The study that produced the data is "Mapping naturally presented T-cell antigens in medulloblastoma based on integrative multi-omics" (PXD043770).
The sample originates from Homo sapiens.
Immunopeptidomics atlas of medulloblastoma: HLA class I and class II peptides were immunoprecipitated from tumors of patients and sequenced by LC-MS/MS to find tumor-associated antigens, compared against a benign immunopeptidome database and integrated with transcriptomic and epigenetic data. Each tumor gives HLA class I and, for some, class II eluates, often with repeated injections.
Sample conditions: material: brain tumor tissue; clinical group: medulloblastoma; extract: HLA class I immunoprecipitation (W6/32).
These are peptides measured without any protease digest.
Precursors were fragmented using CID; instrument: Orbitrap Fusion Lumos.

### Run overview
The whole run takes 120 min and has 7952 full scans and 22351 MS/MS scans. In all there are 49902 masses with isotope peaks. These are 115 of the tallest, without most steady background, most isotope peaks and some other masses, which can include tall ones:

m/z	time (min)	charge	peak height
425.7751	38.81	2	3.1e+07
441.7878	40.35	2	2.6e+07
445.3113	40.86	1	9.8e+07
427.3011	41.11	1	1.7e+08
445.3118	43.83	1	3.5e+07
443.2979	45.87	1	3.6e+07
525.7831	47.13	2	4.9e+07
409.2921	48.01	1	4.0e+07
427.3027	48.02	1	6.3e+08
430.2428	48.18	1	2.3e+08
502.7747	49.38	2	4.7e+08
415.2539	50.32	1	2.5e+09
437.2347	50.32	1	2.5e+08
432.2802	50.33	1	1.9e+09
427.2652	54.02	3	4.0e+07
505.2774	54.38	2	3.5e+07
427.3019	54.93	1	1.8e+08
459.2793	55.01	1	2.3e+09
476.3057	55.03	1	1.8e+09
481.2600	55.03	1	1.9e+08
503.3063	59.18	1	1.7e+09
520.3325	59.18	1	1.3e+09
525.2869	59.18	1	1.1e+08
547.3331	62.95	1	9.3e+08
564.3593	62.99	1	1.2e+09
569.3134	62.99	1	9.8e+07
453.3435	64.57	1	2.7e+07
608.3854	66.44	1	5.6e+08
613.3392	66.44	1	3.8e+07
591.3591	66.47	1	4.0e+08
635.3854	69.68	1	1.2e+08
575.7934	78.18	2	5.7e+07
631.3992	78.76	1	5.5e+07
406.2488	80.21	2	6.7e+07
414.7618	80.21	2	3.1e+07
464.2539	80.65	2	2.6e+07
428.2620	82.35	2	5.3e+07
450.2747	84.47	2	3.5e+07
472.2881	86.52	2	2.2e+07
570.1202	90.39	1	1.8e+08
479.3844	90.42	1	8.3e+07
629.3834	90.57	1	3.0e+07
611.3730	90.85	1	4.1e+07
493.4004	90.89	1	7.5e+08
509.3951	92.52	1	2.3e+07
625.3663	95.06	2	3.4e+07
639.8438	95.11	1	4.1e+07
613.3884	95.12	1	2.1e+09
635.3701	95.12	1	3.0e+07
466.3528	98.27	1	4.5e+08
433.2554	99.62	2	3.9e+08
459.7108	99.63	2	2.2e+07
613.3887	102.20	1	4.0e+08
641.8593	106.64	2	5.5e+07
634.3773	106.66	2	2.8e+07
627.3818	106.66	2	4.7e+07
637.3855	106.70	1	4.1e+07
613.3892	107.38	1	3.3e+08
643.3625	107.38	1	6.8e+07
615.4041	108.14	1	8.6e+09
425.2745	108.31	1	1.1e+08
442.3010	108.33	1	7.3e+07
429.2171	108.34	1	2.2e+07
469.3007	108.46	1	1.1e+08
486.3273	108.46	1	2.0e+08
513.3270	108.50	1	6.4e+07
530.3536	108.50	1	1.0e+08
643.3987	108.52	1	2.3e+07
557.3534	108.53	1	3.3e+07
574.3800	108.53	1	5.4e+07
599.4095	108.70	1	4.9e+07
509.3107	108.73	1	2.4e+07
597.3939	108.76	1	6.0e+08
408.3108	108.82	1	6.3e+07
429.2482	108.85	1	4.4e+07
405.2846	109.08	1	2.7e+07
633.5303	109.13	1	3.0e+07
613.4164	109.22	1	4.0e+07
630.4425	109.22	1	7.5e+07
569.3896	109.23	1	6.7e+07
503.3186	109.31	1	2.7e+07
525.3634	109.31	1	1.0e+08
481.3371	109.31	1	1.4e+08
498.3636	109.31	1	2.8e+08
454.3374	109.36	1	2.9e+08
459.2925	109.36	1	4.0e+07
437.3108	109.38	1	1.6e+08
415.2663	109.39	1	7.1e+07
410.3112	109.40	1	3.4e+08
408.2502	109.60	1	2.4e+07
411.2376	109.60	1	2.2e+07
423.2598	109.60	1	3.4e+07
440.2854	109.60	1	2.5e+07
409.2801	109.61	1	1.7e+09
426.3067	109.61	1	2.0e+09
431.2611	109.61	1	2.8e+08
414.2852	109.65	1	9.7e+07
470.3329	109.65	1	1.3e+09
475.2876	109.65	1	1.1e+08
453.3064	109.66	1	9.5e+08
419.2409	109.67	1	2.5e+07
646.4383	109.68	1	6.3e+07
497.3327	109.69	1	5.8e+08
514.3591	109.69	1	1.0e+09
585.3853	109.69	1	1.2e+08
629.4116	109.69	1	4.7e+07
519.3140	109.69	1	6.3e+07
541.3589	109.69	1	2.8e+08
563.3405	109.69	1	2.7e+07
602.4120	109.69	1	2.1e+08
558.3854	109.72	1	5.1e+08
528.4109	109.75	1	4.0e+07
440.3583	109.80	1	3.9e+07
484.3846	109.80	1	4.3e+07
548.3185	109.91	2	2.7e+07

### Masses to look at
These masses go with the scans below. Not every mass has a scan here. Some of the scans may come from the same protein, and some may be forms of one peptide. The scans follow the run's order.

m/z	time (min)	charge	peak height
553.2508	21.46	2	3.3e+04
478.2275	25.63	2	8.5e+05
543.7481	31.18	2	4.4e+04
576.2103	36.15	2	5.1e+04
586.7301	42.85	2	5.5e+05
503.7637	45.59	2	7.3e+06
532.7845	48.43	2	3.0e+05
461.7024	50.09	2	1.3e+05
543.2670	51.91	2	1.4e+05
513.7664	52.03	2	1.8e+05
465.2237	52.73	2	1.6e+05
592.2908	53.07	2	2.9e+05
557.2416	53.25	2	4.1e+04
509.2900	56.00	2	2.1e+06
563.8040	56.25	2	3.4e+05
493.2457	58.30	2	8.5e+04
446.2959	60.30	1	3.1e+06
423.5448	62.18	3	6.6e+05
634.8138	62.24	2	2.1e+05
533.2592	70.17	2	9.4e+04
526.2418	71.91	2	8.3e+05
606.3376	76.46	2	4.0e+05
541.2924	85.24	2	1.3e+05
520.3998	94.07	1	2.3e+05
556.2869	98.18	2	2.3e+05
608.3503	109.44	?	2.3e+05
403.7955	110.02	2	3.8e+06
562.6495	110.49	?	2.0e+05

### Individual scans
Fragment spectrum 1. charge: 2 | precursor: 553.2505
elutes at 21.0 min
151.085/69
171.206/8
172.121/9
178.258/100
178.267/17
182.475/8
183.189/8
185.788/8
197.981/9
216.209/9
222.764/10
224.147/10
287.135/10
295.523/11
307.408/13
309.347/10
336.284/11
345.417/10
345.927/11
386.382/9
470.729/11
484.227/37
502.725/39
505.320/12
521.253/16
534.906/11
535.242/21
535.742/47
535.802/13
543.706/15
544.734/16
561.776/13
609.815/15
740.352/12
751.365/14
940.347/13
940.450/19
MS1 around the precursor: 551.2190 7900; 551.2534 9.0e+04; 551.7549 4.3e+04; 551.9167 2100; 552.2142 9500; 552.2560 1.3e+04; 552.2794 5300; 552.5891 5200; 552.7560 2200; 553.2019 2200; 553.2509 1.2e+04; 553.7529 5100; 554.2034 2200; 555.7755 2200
Fragment annotation: no ion series assigned
Best match: no reliable match

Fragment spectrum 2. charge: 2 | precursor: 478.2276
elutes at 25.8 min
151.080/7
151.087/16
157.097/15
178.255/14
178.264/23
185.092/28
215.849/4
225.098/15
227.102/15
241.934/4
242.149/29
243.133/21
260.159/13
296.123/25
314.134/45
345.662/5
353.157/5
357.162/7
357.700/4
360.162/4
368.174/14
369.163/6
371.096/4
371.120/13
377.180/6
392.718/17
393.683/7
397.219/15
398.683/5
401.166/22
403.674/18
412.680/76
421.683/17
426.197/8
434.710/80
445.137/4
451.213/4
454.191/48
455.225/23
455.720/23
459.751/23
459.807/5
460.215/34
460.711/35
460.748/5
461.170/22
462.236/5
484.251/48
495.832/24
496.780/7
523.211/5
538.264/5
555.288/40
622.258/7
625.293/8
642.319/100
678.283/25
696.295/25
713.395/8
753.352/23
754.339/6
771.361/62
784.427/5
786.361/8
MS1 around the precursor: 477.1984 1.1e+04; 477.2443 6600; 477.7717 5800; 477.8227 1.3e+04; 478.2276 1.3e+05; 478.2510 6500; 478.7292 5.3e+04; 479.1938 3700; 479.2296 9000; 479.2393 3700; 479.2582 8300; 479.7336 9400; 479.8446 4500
Fragment annotation:
260.159	y2
397.219	y3
484.251	y4
555.288	y5
642.319	y6
771.361	y7
434.710	y8^2+
185.092	b2
314.134	b3
401.166	b4
696.295	b7
412.680	b8^2+
242.149	y2-18
243.133	y2-17
538.264	y5-17
625.293	y6-17
753.352	y7-18
754.339	y7-17
377.180	y7-18^2+
426.197	y8-17^2+
296.123	b3-18
454.191	b5-18
678.283	b7-18
403.674	b8-18^2+
157.097	a2
225.098	internal-SH
227.102	internal-PE
353.157	internal-SHQ
Best match: SPESASHQL
Reliability: very high

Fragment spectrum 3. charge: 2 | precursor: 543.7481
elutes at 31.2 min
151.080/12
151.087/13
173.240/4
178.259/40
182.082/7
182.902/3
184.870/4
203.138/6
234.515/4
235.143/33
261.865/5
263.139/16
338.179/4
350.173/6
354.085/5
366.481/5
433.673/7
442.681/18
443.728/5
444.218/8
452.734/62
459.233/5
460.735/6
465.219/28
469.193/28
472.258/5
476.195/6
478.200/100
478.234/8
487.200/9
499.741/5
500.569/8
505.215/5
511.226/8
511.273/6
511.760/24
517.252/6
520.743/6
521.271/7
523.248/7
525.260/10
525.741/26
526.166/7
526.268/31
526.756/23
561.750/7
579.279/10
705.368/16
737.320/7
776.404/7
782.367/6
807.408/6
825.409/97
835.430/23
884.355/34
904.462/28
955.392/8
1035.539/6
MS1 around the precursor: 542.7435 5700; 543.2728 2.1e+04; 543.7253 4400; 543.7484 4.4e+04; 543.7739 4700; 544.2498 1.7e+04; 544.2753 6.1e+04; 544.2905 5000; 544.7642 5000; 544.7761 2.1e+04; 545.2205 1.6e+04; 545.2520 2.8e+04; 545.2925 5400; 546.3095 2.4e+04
Fragment annotation:
203.138	y2
350.173	y3
478.234	y5
579.279	y6
737.320	b8
884.355	b9
442.681	b9^2+
955.392	b10
478.200	b10^2+
433.673	b9-18^2+
469.193	b10-18^2+
Best match: HPDSATGAM(+15.99)AL
Reliability: very high

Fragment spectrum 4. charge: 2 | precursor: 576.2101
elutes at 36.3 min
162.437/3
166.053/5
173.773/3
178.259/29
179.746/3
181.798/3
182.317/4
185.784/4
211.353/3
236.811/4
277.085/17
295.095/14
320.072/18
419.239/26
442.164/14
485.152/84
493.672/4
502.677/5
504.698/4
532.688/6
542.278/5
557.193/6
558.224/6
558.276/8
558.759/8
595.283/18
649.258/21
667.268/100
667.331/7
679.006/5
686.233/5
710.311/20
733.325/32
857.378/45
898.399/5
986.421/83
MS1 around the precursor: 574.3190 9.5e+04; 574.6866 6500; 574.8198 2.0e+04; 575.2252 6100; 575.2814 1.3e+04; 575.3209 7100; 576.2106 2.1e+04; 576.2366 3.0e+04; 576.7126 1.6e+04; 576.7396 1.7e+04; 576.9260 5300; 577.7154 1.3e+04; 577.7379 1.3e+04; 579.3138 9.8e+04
Fragment annotation: no ion series assigned
Best match: none found
A peptide near this m/z would explain some peaks: HVTQEDFEM(+15.99), charge 2, m/z 576.24; its peaks: y1 166.053, y2 295.095, y3 442.164, y4 557.193, b5 595.283, y5 686.233, b6 710.311, b7 857.378, b8 986.421

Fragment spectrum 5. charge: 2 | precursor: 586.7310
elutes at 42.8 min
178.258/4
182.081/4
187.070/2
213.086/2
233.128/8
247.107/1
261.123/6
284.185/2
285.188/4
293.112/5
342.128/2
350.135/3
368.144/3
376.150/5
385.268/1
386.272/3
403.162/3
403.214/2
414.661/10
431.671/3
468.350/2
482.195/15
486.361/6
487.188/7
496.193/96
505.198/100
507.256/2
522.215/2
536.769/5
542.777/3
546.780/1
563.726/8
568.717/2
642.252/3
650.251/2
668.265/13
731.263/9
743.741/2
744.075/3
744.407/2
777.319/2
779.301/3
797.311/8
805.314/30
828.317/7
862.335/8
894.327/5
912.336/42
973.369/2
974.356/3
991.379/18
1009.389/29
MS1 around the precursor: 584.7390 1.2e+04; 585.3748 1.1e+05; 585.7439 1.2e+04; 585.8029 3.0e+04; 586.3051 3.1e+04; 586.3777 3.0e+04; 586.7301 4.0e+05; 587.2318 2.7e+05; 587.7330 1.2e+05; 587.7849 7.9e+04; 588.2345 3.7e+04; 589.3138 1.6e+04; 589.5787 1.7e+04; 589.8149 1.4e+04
Fragment annotation:
182.081	y1
368.144	y3
797.311	y6
912.336	y7
1009.389	y8
261.123	b2
376.150	b3
505.198	b4
805.314	b6
403.162	b6^2+
862.335	b7
431.671	b7^2+
991.379	b8
496.193	b8^2+
293.112	y2-18
350.135	y3-18
779.301	y6-18
894.327	y7-18
650.251	b5-18
973.369	b8-18
233.128	a2
777.319	a6
187.070	internal-GE
213.086	internal-PD
342.128	internal-PDE
642.252	internal-PDEYH
Best match: YPDEYHGEY
Reliability: very high

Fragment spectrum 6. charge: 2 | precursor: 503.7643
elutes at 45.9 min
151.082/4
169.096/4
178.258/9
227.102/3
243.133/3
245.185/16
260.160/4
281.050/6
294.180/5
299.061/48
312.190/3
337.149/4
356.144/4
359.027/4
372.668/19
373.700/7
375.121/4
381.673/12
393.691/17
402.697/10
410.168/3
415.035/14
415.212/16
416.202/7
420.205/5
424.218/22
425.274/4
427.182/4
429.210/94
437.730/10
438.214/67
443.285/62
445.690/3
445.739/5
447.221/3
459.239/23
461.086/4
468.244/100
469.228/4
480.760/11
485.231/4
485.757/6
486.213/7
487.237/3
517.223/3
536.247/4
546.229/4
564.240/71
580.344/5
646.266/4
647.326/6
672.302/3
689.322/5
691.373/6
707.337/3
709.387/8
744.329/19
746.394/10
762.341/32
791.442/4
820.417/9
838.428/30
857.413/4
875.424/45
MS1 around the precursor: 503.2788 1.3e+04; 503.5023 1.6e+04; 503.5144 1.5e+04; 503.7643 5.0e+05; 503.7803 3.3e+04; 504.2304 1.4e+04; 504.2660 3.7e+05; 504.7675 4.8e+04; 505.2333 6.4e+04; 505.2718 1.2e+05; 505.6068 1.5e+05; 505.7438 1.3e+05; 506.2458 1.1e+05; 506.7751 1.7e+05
Fragment annotation:
245.185	y2
443.285	y4
580.344	y5
709.387	y6
838.428	y7
468.244	y8^2+
169.096	b2
427.182	b4
564.240	b5
762.341	b7
381.673	b7^2+
875.424	b8
438.214	b8^2+
425.274	y4-18
691.373	y6-18
820.417	y7-18
459.239	y8-18^2+
546.229	b5-18
744.329	b7-18
372.668	b7-18^2+
857.413	b8-18
429.210	b8-18^2+
536.247	a5
227.102	internal-PE
294.180	internal-PTL-18
312.190	internal-PTL
356.144	internal-PEE
Best match: APEEHPTLL
Reliability: very high

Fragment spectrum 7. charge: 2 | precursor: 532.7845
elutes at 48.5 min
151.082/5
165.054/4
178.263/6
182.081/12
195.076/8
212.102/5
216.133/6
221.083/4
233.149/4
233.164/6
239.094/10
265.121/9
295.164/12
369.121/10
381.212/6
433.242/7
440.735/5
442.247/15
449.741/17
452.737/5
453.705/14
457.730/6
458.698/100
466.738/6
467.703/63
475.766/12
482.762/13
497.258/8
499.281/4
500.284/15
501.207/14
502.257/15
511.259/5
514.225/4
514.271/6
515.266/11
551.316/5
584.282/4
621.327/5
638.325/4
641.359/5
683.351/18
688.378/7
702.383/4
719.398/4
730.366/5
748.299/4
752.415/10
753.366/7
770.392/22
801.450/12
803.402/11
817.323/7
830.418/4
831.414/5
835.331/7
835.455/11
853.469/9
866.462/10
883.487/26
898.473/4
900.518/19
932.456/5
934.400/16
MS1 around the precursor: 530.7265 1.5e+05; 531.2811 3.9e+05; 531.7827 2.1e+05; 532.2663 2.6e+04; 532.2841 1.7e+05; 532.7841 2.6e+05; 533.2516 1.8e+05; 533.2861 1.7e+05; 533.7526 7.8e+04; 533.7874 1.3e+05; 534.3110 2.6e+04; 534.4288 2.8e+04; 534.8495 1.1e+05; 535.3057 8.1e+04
Fragment annotation:
182.081	y1
295.164	y2
752.415	y6
853.469	y7
475.766	y8^2+
212.102	b2
641.359	b6
883.487	b8
442.247	b8^2+
835.455	y7-18
195.076	b2-17
866.462	b8-17
433.242	b8-18^2+
Best match: NPTKSLELY
Reliability: very high
Probably co-isolated: LFDHAVSKF, charge 2, m/z 532.28; its peaks: y3 381.212, y5 551.316, b5 584.282, b6 683.351, y6 688.378, y7 803.402, b8 898.473

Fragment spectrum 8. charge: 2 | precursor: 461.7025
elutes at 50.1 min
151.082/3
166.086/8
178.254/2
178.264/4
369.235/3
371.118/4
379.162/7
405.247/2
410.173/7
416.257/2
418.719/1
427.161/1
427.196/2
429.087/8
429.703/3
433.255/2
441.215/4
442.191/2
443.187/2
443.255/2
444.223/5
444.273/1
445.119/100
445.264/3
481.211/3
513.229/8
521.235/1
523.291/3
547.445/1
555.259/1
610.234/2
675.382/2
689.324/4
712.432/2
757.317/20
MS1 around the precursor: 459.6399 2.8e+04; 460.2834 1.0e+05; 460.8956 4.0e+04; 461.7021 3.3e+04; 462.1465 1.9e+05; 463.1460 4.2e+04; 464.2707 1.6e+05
Fragment annotation:
166.086	y1
410.173	y3
481.211	y4
442.191	b5
513.229	b6
757.317	b8
429.703	prec-64^2+
Best match: APSADAPM(+15.99)F
Reliability: high

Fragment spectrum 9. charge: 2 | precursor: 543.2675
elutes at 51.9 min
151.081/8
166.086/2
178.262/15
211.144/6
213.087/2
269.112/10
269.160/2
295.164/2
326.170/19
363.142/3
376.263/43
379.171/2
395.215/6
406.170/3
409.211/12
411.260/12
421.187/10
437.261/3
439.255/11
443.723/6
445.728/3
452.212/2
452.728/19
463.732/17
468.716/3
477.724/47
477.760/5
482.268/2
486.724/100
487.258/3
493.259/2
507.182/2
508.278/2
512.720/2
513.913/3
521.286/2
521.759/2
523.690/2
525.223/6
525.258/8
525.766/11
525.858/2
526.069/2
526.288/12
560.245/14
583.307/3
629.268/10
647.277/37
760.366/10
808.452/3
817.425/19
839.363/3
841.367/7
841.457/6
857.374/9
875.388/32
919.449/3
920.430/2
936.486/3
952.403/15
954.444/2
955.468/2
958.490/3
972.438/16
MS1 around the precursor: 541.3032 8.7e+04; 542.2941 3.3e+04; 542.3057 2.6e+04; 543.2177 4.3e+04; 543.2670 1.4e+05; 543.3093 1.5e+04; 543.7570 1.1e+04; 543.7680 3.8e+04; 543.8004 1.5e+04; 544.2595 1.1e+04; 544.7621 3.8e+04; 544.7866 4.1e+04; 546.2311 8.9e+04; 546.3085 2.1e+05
Fragment annotation:
269.112	y2
406.170	y3
560.245	y5
647.277	y6
760.366	y7
875.388	y8
972.438	y9
486.724	y9^2+
211.144	b2
326.170	b3
439.255	b4
526.288	b5
583.307	b6
817.425	b8
409.211	b8^2+
452.728	b9^2+
629.268	y6-18
857.374	y8-18
508.278	b5-18
443.723	b9-18^2+
411.260	a4
213.087	internal-PD
379.171	internal-SGPH
Best match: LPDLSGPHSY
Reliability: very high

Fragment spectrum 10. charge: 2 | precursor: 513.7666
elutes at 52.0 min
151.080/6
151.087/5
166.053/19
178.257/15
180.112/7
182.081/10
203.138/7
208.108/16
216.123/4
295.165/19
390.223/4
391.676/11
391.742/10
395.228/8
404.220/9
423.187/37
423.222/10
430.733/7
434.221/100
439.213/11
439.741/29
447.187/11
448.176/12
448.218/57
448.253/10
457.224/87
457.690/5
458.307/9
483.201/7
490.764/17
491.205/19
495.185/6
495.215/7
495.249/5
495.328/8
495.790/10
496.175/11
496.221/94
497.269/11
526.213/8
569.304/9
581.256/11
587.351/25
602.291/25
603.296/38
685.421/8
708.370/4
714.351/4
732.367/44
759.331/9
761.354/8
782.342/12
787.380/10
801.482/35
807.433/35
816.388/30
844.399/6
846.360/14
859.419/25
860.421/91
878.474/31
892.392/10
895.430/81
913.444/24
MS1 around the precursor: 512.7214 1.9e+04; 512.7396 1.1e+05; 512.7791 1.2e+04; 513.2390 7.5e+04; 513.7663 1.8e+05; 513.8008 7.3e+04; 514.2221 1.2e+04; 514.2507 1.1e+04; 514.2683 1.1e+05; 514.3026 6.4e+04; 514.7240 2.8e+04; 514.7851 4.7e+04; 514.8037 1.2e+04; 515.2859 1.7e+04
Fragment annotation:
295.165	y2
816.388	y6
913.444	y7
457.224	y7^2+
569.304	b5
732.367	b6
895.430	b7
448.218	b7^2+
714.351	b6-18
439.213	b7-18^2+
782.342	internal-PSRDYY
Best match: LPSRDYYL
Reliability: very high

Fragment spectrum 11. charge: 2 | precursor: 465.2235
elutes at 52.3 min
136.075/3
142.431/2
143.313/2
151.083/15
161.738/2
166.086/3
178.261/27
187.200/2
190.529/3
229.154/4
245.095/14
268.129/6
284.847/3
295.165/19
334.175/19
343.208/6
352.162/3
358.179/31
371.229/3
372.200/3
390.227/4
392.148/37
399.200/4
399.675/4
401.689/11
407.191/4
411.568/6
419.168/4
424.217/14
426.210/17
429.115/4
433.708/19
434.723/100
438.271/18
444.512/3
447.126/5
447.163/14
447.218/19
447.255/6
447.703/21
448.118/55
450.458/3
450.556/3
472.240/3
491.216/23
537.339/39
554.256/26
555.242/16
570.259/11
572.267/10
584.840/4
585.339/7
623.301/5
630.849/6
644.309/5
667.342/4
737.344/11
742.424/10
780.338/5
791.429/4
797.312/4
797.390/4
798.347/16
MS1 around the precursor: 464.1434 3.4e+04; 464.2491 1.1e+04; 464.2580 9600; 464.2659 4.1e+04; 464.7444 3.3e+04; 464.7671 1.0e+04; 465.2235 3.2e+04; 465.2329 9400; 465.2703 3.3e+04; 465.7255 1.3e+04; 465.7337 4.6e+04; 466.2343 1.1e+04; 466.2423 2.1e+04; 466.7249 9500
Fragment annotation:
572.267	y6
245.095	b2
358.179	b3
570.259	b5
798.347	b8
554.256	y6-18
555.242	y6-17
667.342	y7-18
780.338	b8-18
Best match: M(+15.99)PLPDGNGL
Reliability: very high

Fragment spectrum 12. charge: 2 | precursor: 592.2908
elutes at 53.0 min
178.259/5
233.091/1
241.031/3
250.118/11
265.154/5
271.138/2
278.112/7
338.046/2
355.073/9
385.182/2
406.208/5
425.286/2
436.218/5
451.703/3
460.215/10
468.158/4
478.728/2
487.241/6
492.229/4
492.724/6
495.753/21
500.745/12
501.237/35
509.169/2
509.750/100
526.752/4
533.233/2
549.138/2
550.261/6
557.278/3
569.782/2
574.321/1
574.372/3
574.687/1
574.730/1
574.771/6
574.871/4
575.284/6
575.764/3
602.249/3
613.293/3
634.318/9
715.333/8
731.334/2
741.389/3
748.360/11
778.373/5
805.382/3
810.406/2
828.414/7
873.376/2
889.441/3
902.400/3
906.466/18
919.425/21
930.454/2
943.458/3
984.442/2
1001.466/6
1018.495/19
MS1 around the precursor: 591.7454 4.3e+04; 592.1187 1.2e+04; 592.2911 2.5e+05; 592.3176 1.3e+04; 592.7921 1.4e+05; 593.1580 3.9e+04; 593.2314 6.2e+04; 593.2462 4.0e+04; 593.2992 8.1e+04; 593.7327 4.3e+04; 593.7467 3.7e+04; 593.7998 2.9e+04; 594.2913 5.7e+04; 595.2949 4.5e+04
Fragment annotation:
265.154	y2
436.218	y4
550.261	y5
778.373	y7
906.466	y8
278.112	b2
406.208	b3
634.318	b5
748.360	b6
805.382	b7
919.425	b8
460.215	b8^2+
1018.495	b9
509.750	b9^2+
533.233	y5-17
889.441	y8-17
526.752	y9-17^2+
731.334	b6-17
902.400	b8-17
451.703	b8-17^2+
1001.466	b9-17
500.745	b9-18^2+
501.237	b9-17^2+
250.118	a2
271.138	internal-GNV
385.182	internal-NGNV
Best match: NYKDLNGNVF
Reliability: very high

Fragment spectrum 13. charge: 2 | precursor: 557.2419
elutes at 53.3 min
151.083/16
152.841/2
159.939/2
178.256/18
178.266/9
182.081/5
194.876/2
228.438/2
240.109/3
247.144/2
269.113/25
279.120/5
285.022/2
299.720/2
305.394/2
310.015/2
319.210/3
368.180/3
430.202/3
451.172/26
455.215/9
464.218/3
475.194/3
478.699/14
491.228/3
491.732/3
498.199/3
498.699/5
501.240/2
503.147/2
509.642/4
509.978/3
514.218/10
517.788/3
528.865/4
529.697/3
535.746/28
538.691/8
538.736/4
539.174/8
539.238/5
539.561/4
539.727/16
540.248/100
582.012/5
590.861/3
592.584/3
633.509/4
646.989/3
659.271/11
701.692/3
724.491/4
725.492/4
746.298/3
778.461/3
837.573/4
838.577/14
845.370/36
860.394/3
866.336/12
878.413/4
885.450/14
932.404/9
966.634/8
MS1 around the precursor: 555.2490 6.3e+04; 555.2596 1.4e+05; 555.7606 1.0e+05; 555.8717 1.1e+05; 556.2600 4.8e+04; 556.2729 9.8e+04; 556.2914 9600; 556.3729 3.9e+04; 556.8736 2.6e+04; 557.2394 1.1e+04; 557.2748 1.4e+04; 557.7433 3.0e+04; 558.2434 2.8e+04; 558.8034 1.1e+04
Fragment annotation:
182.081	y1
269.113	y2
368.180	y3
455.215	y4
659.271	b6
746.298	b7
845.370	b8
932.404	b9
Best match: EAM(+15.99)DPVSVSY
Reliability: high

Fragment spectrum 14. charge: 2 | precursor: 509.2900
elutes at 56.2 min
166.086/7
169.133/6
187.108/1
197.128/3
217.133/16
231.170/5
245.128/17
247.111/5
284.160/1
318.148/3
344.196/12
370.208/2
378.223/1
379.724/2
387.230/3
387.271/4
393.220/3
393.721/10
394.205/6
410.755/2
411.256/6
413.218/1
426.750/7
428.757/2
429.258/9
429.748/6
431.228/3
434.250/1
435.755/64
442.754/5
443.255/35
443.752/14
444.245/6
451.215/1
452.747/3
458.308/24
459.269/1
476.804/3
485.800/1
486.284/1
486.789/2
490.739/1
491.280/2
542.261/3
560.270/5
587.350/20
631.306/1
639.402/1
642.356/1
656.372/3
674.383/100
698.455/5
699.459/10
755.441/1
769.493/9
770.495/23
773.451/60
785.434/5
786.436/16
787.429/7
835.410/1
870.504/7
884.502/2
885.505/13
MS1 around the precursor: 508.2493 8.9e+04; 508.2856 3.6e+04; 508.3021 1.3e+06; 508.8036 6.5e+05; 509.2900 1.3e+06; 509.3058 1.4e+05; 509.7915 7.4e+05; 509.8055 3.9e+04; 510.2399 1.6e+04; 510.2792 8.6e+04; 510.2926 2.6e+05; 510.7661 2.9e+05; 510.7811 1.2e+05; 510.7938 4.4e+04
Fragment annotation:
231.170	y2
387.271	y3
458.308	y4
587.350	y5
674.383	y6
773.451	y7
387.230	y7^2+
870.504	y8
435.755	y8^2+
245.128	b2
344.196	b3
431.228	b4
560.270	b5
631.306	b6
394.205	b7^2+
656.372	y6-18
755.441	y7-18
378.223	y7-18^2+
426.750	y8-18^2+
413.218	b4-18
542.261	b5-18
217.133	a2
169.133	internal-PV-28
187.108	internal-VS
197.128	internal-PV
284.160	internal-PVS
Best match: FPVSEARVL
Reliability: very high
Probably co-isolated: VM(+15.99)APRTVLL, charge 2, m/z 508.30; its peaks: b2 247.111, b3 318.148, y6 698.455, y7 769.493, b8 884.502

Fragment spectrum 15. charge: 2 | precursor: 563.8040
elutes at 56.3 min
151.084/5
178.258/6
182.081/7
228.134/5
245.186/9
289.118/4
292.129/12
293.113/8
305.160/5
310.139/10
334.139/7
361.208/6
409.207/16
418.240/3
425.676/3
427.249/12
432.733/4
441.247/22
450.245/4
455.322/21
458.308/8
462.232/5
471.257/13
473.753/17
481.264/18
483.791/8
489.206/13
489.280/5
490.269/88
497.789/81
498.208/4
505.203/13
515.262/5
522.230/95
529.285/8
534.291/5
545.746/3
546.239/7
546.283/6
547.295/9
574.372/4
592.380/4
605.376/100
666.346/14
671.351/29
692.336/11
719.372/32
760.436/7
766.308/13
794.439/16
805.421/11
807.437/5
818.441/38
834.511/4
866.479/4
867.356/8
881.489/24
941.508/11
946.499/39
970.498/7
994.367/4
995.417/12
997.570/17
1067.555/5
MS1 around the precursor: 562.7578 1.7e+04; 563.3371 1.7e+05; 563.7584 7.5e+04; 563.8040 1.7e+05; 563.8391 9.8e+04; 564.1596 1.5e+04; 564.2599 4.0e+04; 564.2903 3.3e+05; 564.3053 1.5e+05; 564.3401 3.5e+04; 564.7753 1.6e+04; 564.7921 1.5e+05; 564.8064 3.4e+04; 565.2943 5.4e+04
Fragment annotation:
605.376	y5
807.437	y7
970.498	y8
522.230	b4
692.336	b6
805.421	b7
481.264	b8^2+
305.160	y2-17
418.240	y3-17
505.203	b4-17
Best match: RYSDGLLRF
Reliability: very high
Probably co-isolated: DAFKSGIVQY, charge 2, m/z 564.29; its peaks: y1 182.081, y2 310.139, b3 334.139, y3 409.207, b4 462.232, y6 666.346, b7 719.372, y7 794.439, b8 818.441, y8 941.508, b9 946.499

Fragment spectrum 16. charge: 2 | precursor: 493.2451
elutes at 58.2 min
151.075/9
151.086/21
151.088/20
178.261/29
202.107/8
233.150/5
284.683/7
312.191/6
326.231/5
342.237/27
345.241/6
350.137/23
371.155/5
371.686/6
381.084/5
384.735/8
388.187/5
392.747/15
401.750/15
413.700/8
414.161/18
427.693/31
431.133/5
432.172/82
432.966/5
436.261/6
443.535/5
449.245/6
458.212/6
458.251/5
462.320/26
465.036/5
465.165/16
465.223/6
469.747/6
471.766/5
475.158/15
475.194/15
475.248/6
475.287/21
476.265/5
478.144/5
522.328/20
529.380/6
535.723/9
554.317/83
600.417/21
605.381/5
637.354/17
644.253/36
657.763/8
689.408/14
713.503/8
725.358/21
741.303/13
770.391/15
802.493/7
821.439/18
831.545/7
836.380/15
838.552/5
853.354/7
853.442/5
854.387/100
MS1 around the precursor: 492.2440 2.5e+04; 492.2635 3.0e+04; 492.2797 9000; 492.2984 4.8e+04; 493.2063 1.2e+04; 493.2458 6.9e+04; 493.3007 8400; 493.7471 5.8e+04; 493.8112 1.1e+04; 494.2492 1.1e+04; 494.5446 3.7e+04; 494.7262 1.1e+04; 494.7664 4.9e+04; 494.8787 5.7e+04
Fragment annotation:
342.237	y3
554.317	y5
432.172	b4
644.253	b6
741.303	b7
854.387	b8
414.161	b4-18
836.380	b8-18
Best match: NSTEPDPLL
Reliability: high
Could also be: SNPDTEPLL (very low)
The fragments do not clearly separate these candidates.

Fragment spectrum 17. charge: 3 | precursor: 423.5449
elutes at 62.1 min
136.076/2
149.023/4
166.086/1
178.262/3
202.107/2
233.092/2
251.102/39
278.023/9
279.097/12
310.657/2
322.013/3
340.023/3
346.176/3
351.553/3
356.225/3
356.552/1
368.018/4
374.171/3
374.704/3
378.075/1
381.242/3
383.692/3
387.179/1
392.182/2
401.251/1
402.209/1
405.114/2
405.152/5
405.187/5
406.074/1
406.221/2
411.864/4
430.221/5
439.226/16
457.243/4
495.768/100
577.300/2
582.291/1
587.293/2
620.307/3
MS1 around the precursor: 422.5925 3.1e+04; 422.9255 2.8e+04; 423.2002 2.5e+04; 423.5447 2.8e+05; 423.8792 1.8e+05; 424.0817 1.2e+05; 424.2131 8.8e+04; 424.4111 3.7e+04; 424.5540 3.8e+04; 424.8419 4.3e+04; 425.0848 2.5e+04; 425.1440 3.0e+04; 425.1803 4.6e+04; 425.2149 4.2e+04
Fragment annotation:
166.086	y1
457.243	y3
620.307	y4
310.657	y4^2+
374.704	y5^2+
439.226	y6^2+
495.768	y7^2+
577.300	y8^2+
279.097	b2
392.182	b3
430.221	y6-18^2+
374.171	b3-18
251.102	a2
136.076	immonium Y
Best match: DYLEKYYKF
Reliability: very high

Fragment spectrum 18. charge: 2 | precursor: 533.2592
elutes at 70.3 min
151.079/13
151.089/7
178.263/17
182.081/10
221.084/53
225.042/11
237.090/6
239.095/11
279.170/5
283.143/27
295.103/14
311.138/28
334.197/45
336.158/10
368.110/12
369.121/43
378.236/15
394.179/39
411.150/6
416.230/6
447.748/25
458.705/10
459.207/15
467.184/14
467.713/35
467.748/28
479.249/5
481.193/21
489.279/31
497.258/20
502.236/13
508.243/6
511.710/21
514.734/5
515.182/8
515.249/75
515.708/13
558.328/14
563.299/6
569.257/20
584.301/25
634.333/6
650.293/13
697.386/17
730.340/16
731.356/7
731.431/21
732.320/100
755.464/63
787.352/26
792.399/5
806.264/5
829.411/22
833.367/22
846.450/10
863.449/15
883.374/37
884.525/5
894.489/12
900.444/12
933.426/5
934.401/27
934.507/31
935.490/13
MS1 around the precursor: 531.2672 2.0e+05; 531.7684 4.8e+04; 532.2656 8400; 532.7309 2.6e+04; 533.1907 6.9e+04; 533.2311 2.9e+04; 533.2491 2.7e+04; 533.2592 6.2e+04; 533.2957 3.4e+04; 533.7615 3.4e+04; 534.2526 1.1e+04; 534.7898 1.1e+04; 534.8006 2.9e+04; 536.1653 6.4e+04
Fragment annotation:
334.197	y3
497.258	y4
569.257	b5
732.320	b6
833.367	b7
479.249	y4-18
Best match: DPDQLYTTL
Reliability: very high

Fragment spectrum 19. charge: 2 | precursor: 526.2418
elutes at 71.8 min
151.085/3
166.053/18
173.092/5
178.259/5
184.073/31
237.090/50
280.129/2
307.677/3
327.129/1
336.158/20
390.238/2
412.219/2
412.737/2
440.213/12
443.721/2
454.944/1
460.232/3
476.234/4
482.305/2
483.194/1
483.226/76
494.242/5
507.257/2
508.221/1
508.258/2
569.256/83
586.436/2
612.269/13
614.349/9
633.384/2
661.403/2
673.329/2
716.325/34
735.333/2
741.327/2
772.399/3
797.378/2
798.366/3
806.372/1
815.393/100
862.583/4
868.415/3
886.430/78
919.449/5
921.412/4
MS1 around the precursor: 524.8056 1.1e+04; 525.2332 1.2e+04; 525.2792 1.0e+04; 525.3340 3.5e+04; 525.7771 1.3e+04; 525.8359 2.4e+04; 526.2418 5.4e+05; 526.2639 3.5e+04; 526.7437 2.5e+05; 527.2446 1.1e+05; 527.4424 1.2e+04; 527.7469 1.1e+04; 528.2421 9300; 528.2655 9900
Fragment annotation:
166.053	y1
237.090	y2
336.158	y3
483.226	y4
612.269	y5
327.129	b3
440.213	b4
569.256	b5
716.325	b6
815.393	b7
886.430	b8
173.092	y2-64
797.378	b7-18
798.366	b7-17
868.415	b8-18
412.219	a4
494.242	prec-64^2+
Best match: DPNLEFVAM(+15.99)
Reliability: very high

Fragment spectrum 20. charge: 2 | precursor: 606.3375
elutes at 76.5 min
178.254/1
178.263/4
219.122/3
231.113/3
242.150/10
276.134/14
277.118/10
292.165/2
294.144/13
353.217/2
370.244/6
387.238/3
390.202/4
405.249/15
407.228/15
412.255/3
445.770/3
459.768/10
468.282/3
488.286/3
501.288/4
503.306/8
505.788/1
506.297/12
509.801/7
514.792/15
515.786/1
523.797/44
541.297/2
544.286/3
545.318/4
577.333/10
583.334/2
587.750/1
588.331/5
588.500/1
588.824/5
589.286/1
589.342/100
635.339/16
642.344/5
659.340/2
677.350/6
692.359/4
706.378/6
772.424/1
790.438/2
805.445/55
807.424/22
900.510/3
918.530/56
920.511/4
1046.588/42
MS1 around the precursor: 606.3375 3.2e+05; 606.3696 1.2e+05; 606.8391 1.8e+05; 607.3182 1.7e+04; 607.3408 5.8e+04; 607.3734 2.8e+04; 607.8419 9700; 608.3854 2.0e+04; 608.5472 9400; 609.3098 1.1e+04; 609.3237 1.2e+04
Fragment annotation:
294.144	y2
407.228	y3
577.333	y5
706.378	y6
807.424	y7
920.511	y8
292.165	b2
405.249	b3
506.297	b4
635.339	b5
692.359	b6
805.445	b7
918.530	b8
459.768	b8^2+
1046.588	b9
523.797	b9^2+
276.134	y2-18
277.118	y2-17
390.202	y3-17
387.238	b3-18
488.286	b4-18
900.510	b8-18
514.792	b9-18^2+
242.150	internal-LQ
412.255	internal-GLLQ
Best match: KYLTEGLLQF
Reliability: very high

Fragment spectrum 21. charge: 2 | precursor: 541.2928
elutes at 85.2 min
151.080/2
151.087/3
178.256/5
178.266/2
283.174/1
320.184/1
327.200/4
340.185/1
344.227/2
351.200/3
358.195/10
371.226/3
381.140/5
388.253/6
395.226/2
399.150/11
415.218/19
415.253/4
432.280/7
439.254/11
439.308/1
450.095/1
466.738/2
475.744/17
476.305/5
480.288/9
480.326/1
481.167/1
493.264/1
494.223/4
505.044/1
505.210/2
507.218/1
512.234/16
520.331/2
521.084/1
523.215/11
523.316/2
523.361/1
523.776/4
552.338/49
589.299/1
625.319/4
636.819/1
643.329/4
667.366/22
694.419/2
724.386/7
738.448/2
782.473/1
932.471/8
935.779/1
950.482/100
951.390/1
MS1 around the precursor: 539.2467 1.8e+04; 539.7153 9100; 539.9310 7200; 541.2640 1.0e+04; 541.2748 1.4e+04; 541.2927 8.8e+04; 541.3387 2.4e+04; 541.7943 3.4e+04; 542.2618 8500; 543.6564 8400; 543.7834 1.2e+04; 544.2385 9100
Fragment annotation:
358.195	y3
415.218	y4
643.329	y6
439.254	b4
552.338	b5
667.366	b6
724.386	b7
950.482	b9
340.185	y3-18
512.234	y5-18
625.319	y6-18
932.471	b9-18
399.150	internal-DGPE
Best match: IPDILDGPEL
Reliability: very high

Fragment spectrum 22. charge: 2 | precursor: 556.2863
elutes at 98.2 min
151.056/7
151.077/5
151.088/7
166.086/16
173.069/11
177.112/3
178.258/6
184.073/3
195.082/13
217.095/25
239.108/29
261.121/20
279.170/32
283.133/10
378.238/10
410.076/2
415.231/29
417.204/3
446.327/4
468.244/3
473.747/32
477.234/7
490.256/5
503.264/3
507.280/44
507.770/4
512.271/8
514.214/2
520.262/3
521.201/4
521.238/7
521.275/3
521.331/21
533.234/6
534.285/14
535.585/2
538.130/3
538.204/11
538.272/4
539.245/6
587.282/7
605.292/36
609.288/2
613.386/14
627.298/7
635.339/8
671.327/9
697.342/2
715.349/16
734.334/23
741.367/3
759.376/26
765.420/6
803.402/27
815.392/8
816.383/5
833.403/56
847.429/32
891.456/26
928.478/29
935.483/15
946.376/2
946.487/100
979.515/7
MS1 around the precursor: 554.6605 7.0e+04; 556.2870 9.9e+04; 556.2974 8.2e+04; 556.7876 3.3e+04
Fragment annotation:
166.086	y1
279.170	y2
378.238	y3
507.280	y4
635.339	y5
477.234	b4
605.292	b5
734.334	b6
833.403	b7
946.487	b8
587.282	b5-18
815.392	b7-18
816.383	b7-17
928.478	b8-18
Best match: TFDLQEVLF
Reliability: very high

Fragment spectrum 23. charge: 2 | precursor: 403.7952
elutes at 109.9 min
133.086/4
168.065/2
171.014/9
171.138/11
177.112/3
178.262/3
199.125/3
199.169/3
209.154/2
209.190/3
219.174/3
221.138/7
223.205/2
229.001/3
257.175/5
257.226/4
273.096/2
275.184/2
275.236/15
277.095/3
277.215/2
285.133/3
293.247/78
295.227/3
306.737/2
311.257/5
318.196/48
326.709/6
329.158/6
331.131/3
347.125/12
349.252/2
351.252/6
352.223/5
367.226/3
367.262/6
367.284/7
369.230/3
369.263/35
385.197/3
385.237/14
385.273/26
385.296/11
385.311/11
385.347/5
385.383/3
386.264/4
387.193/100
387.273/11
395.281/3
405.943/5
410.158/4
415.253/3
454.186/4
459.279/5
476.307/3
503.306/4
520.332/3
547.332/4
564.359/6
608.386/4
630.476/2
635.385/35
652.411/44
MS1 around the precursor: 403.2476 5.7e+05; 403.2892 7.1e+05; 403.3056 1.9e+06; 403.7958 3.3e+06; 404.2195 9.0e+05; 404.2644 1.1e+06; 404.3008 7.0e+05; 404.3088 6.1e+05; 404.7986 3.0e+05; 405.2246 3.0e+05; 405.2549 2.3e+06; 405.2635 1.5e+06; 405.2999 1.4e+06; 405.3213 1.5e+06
Fragment annotation: no ion series assigned
Best match: unknown

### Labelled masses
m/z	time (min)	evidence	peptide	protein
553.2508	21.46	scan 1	unlabelled	-
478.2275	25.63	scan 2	SPESASHQL	LZTS1
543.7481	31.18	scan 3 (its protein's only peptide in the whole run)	HPDSATGAM(+15.99)AL	SOX7 (rests on one peptide)
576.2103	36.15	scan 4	unlabelled	-
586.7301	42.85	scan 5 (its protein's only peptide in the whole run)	YPDEYHGEY	CNN3 (rests on one peptide)
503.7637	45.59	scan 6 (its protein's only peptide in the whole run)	APEEHPTLL	ACTA1 (or a close relative) (rests on one peptide)
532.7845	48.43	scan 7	NPTKSLELY	PDE4B
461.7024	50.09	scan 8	APSADAPM(+15.99)F	GAPDH
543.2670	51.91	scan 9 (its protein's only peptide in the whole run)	LPDLSGPHSY	ANKLE2 (rests on one peptide)
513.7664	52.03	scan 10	LPSRDYYL	ECE1 (or a close relative)
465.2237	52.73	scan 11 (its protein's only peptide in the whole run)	M(+15.99)PLPDGNGL	APLN (rests on one peptide)
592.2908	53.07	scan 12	NYKDLNGNVF	SSR1
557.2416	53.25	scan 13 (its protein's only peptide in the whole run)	EAM(+15.99)DPVSVSY	KLF3 (rests on one peptide)
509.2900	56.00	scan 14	FPVSEARVL	ITGB3
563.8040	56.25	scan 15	RYSDGLLRF	LZTS1
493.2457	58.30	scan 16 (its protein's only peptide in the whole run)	NSTEPDPLL	PPP6R3 (rests on one peptide)
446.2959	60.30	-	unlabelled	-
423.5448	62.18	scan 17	DYLEKYYKF	NNMT
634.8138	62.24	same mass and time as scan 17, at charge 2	DYLEKYYKF	NNMT
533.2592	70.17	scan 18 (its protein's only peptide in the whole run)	DPDQLYTTL	KAT2A (rests on one peptide)
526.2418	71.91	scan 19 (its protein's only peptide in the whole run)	DPNLEFVAM(+15.99)	RAN (rests on one peptide)
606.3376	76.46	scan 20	KYLTEGLLQF	NFE2L1
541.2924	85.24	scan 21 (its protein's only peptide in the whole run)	IPDILDGPEL	IFI35 (rests on one peptide)
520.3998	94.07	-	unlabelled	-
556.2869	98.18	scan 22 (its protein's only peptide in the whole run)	TFDLQEVLF	HHATL (rests on one peptide)
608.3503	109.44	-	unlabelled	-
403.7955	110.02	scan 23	unlabelled	-
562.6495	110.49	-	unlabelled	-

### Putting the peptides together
- Scans 2 and 15: 2 peptides of Leucine zipper putative tumor suppressor 1 (LZTS1, Q9Y250). These scans cover residues 36-44 and 141-149 of its 596 residues.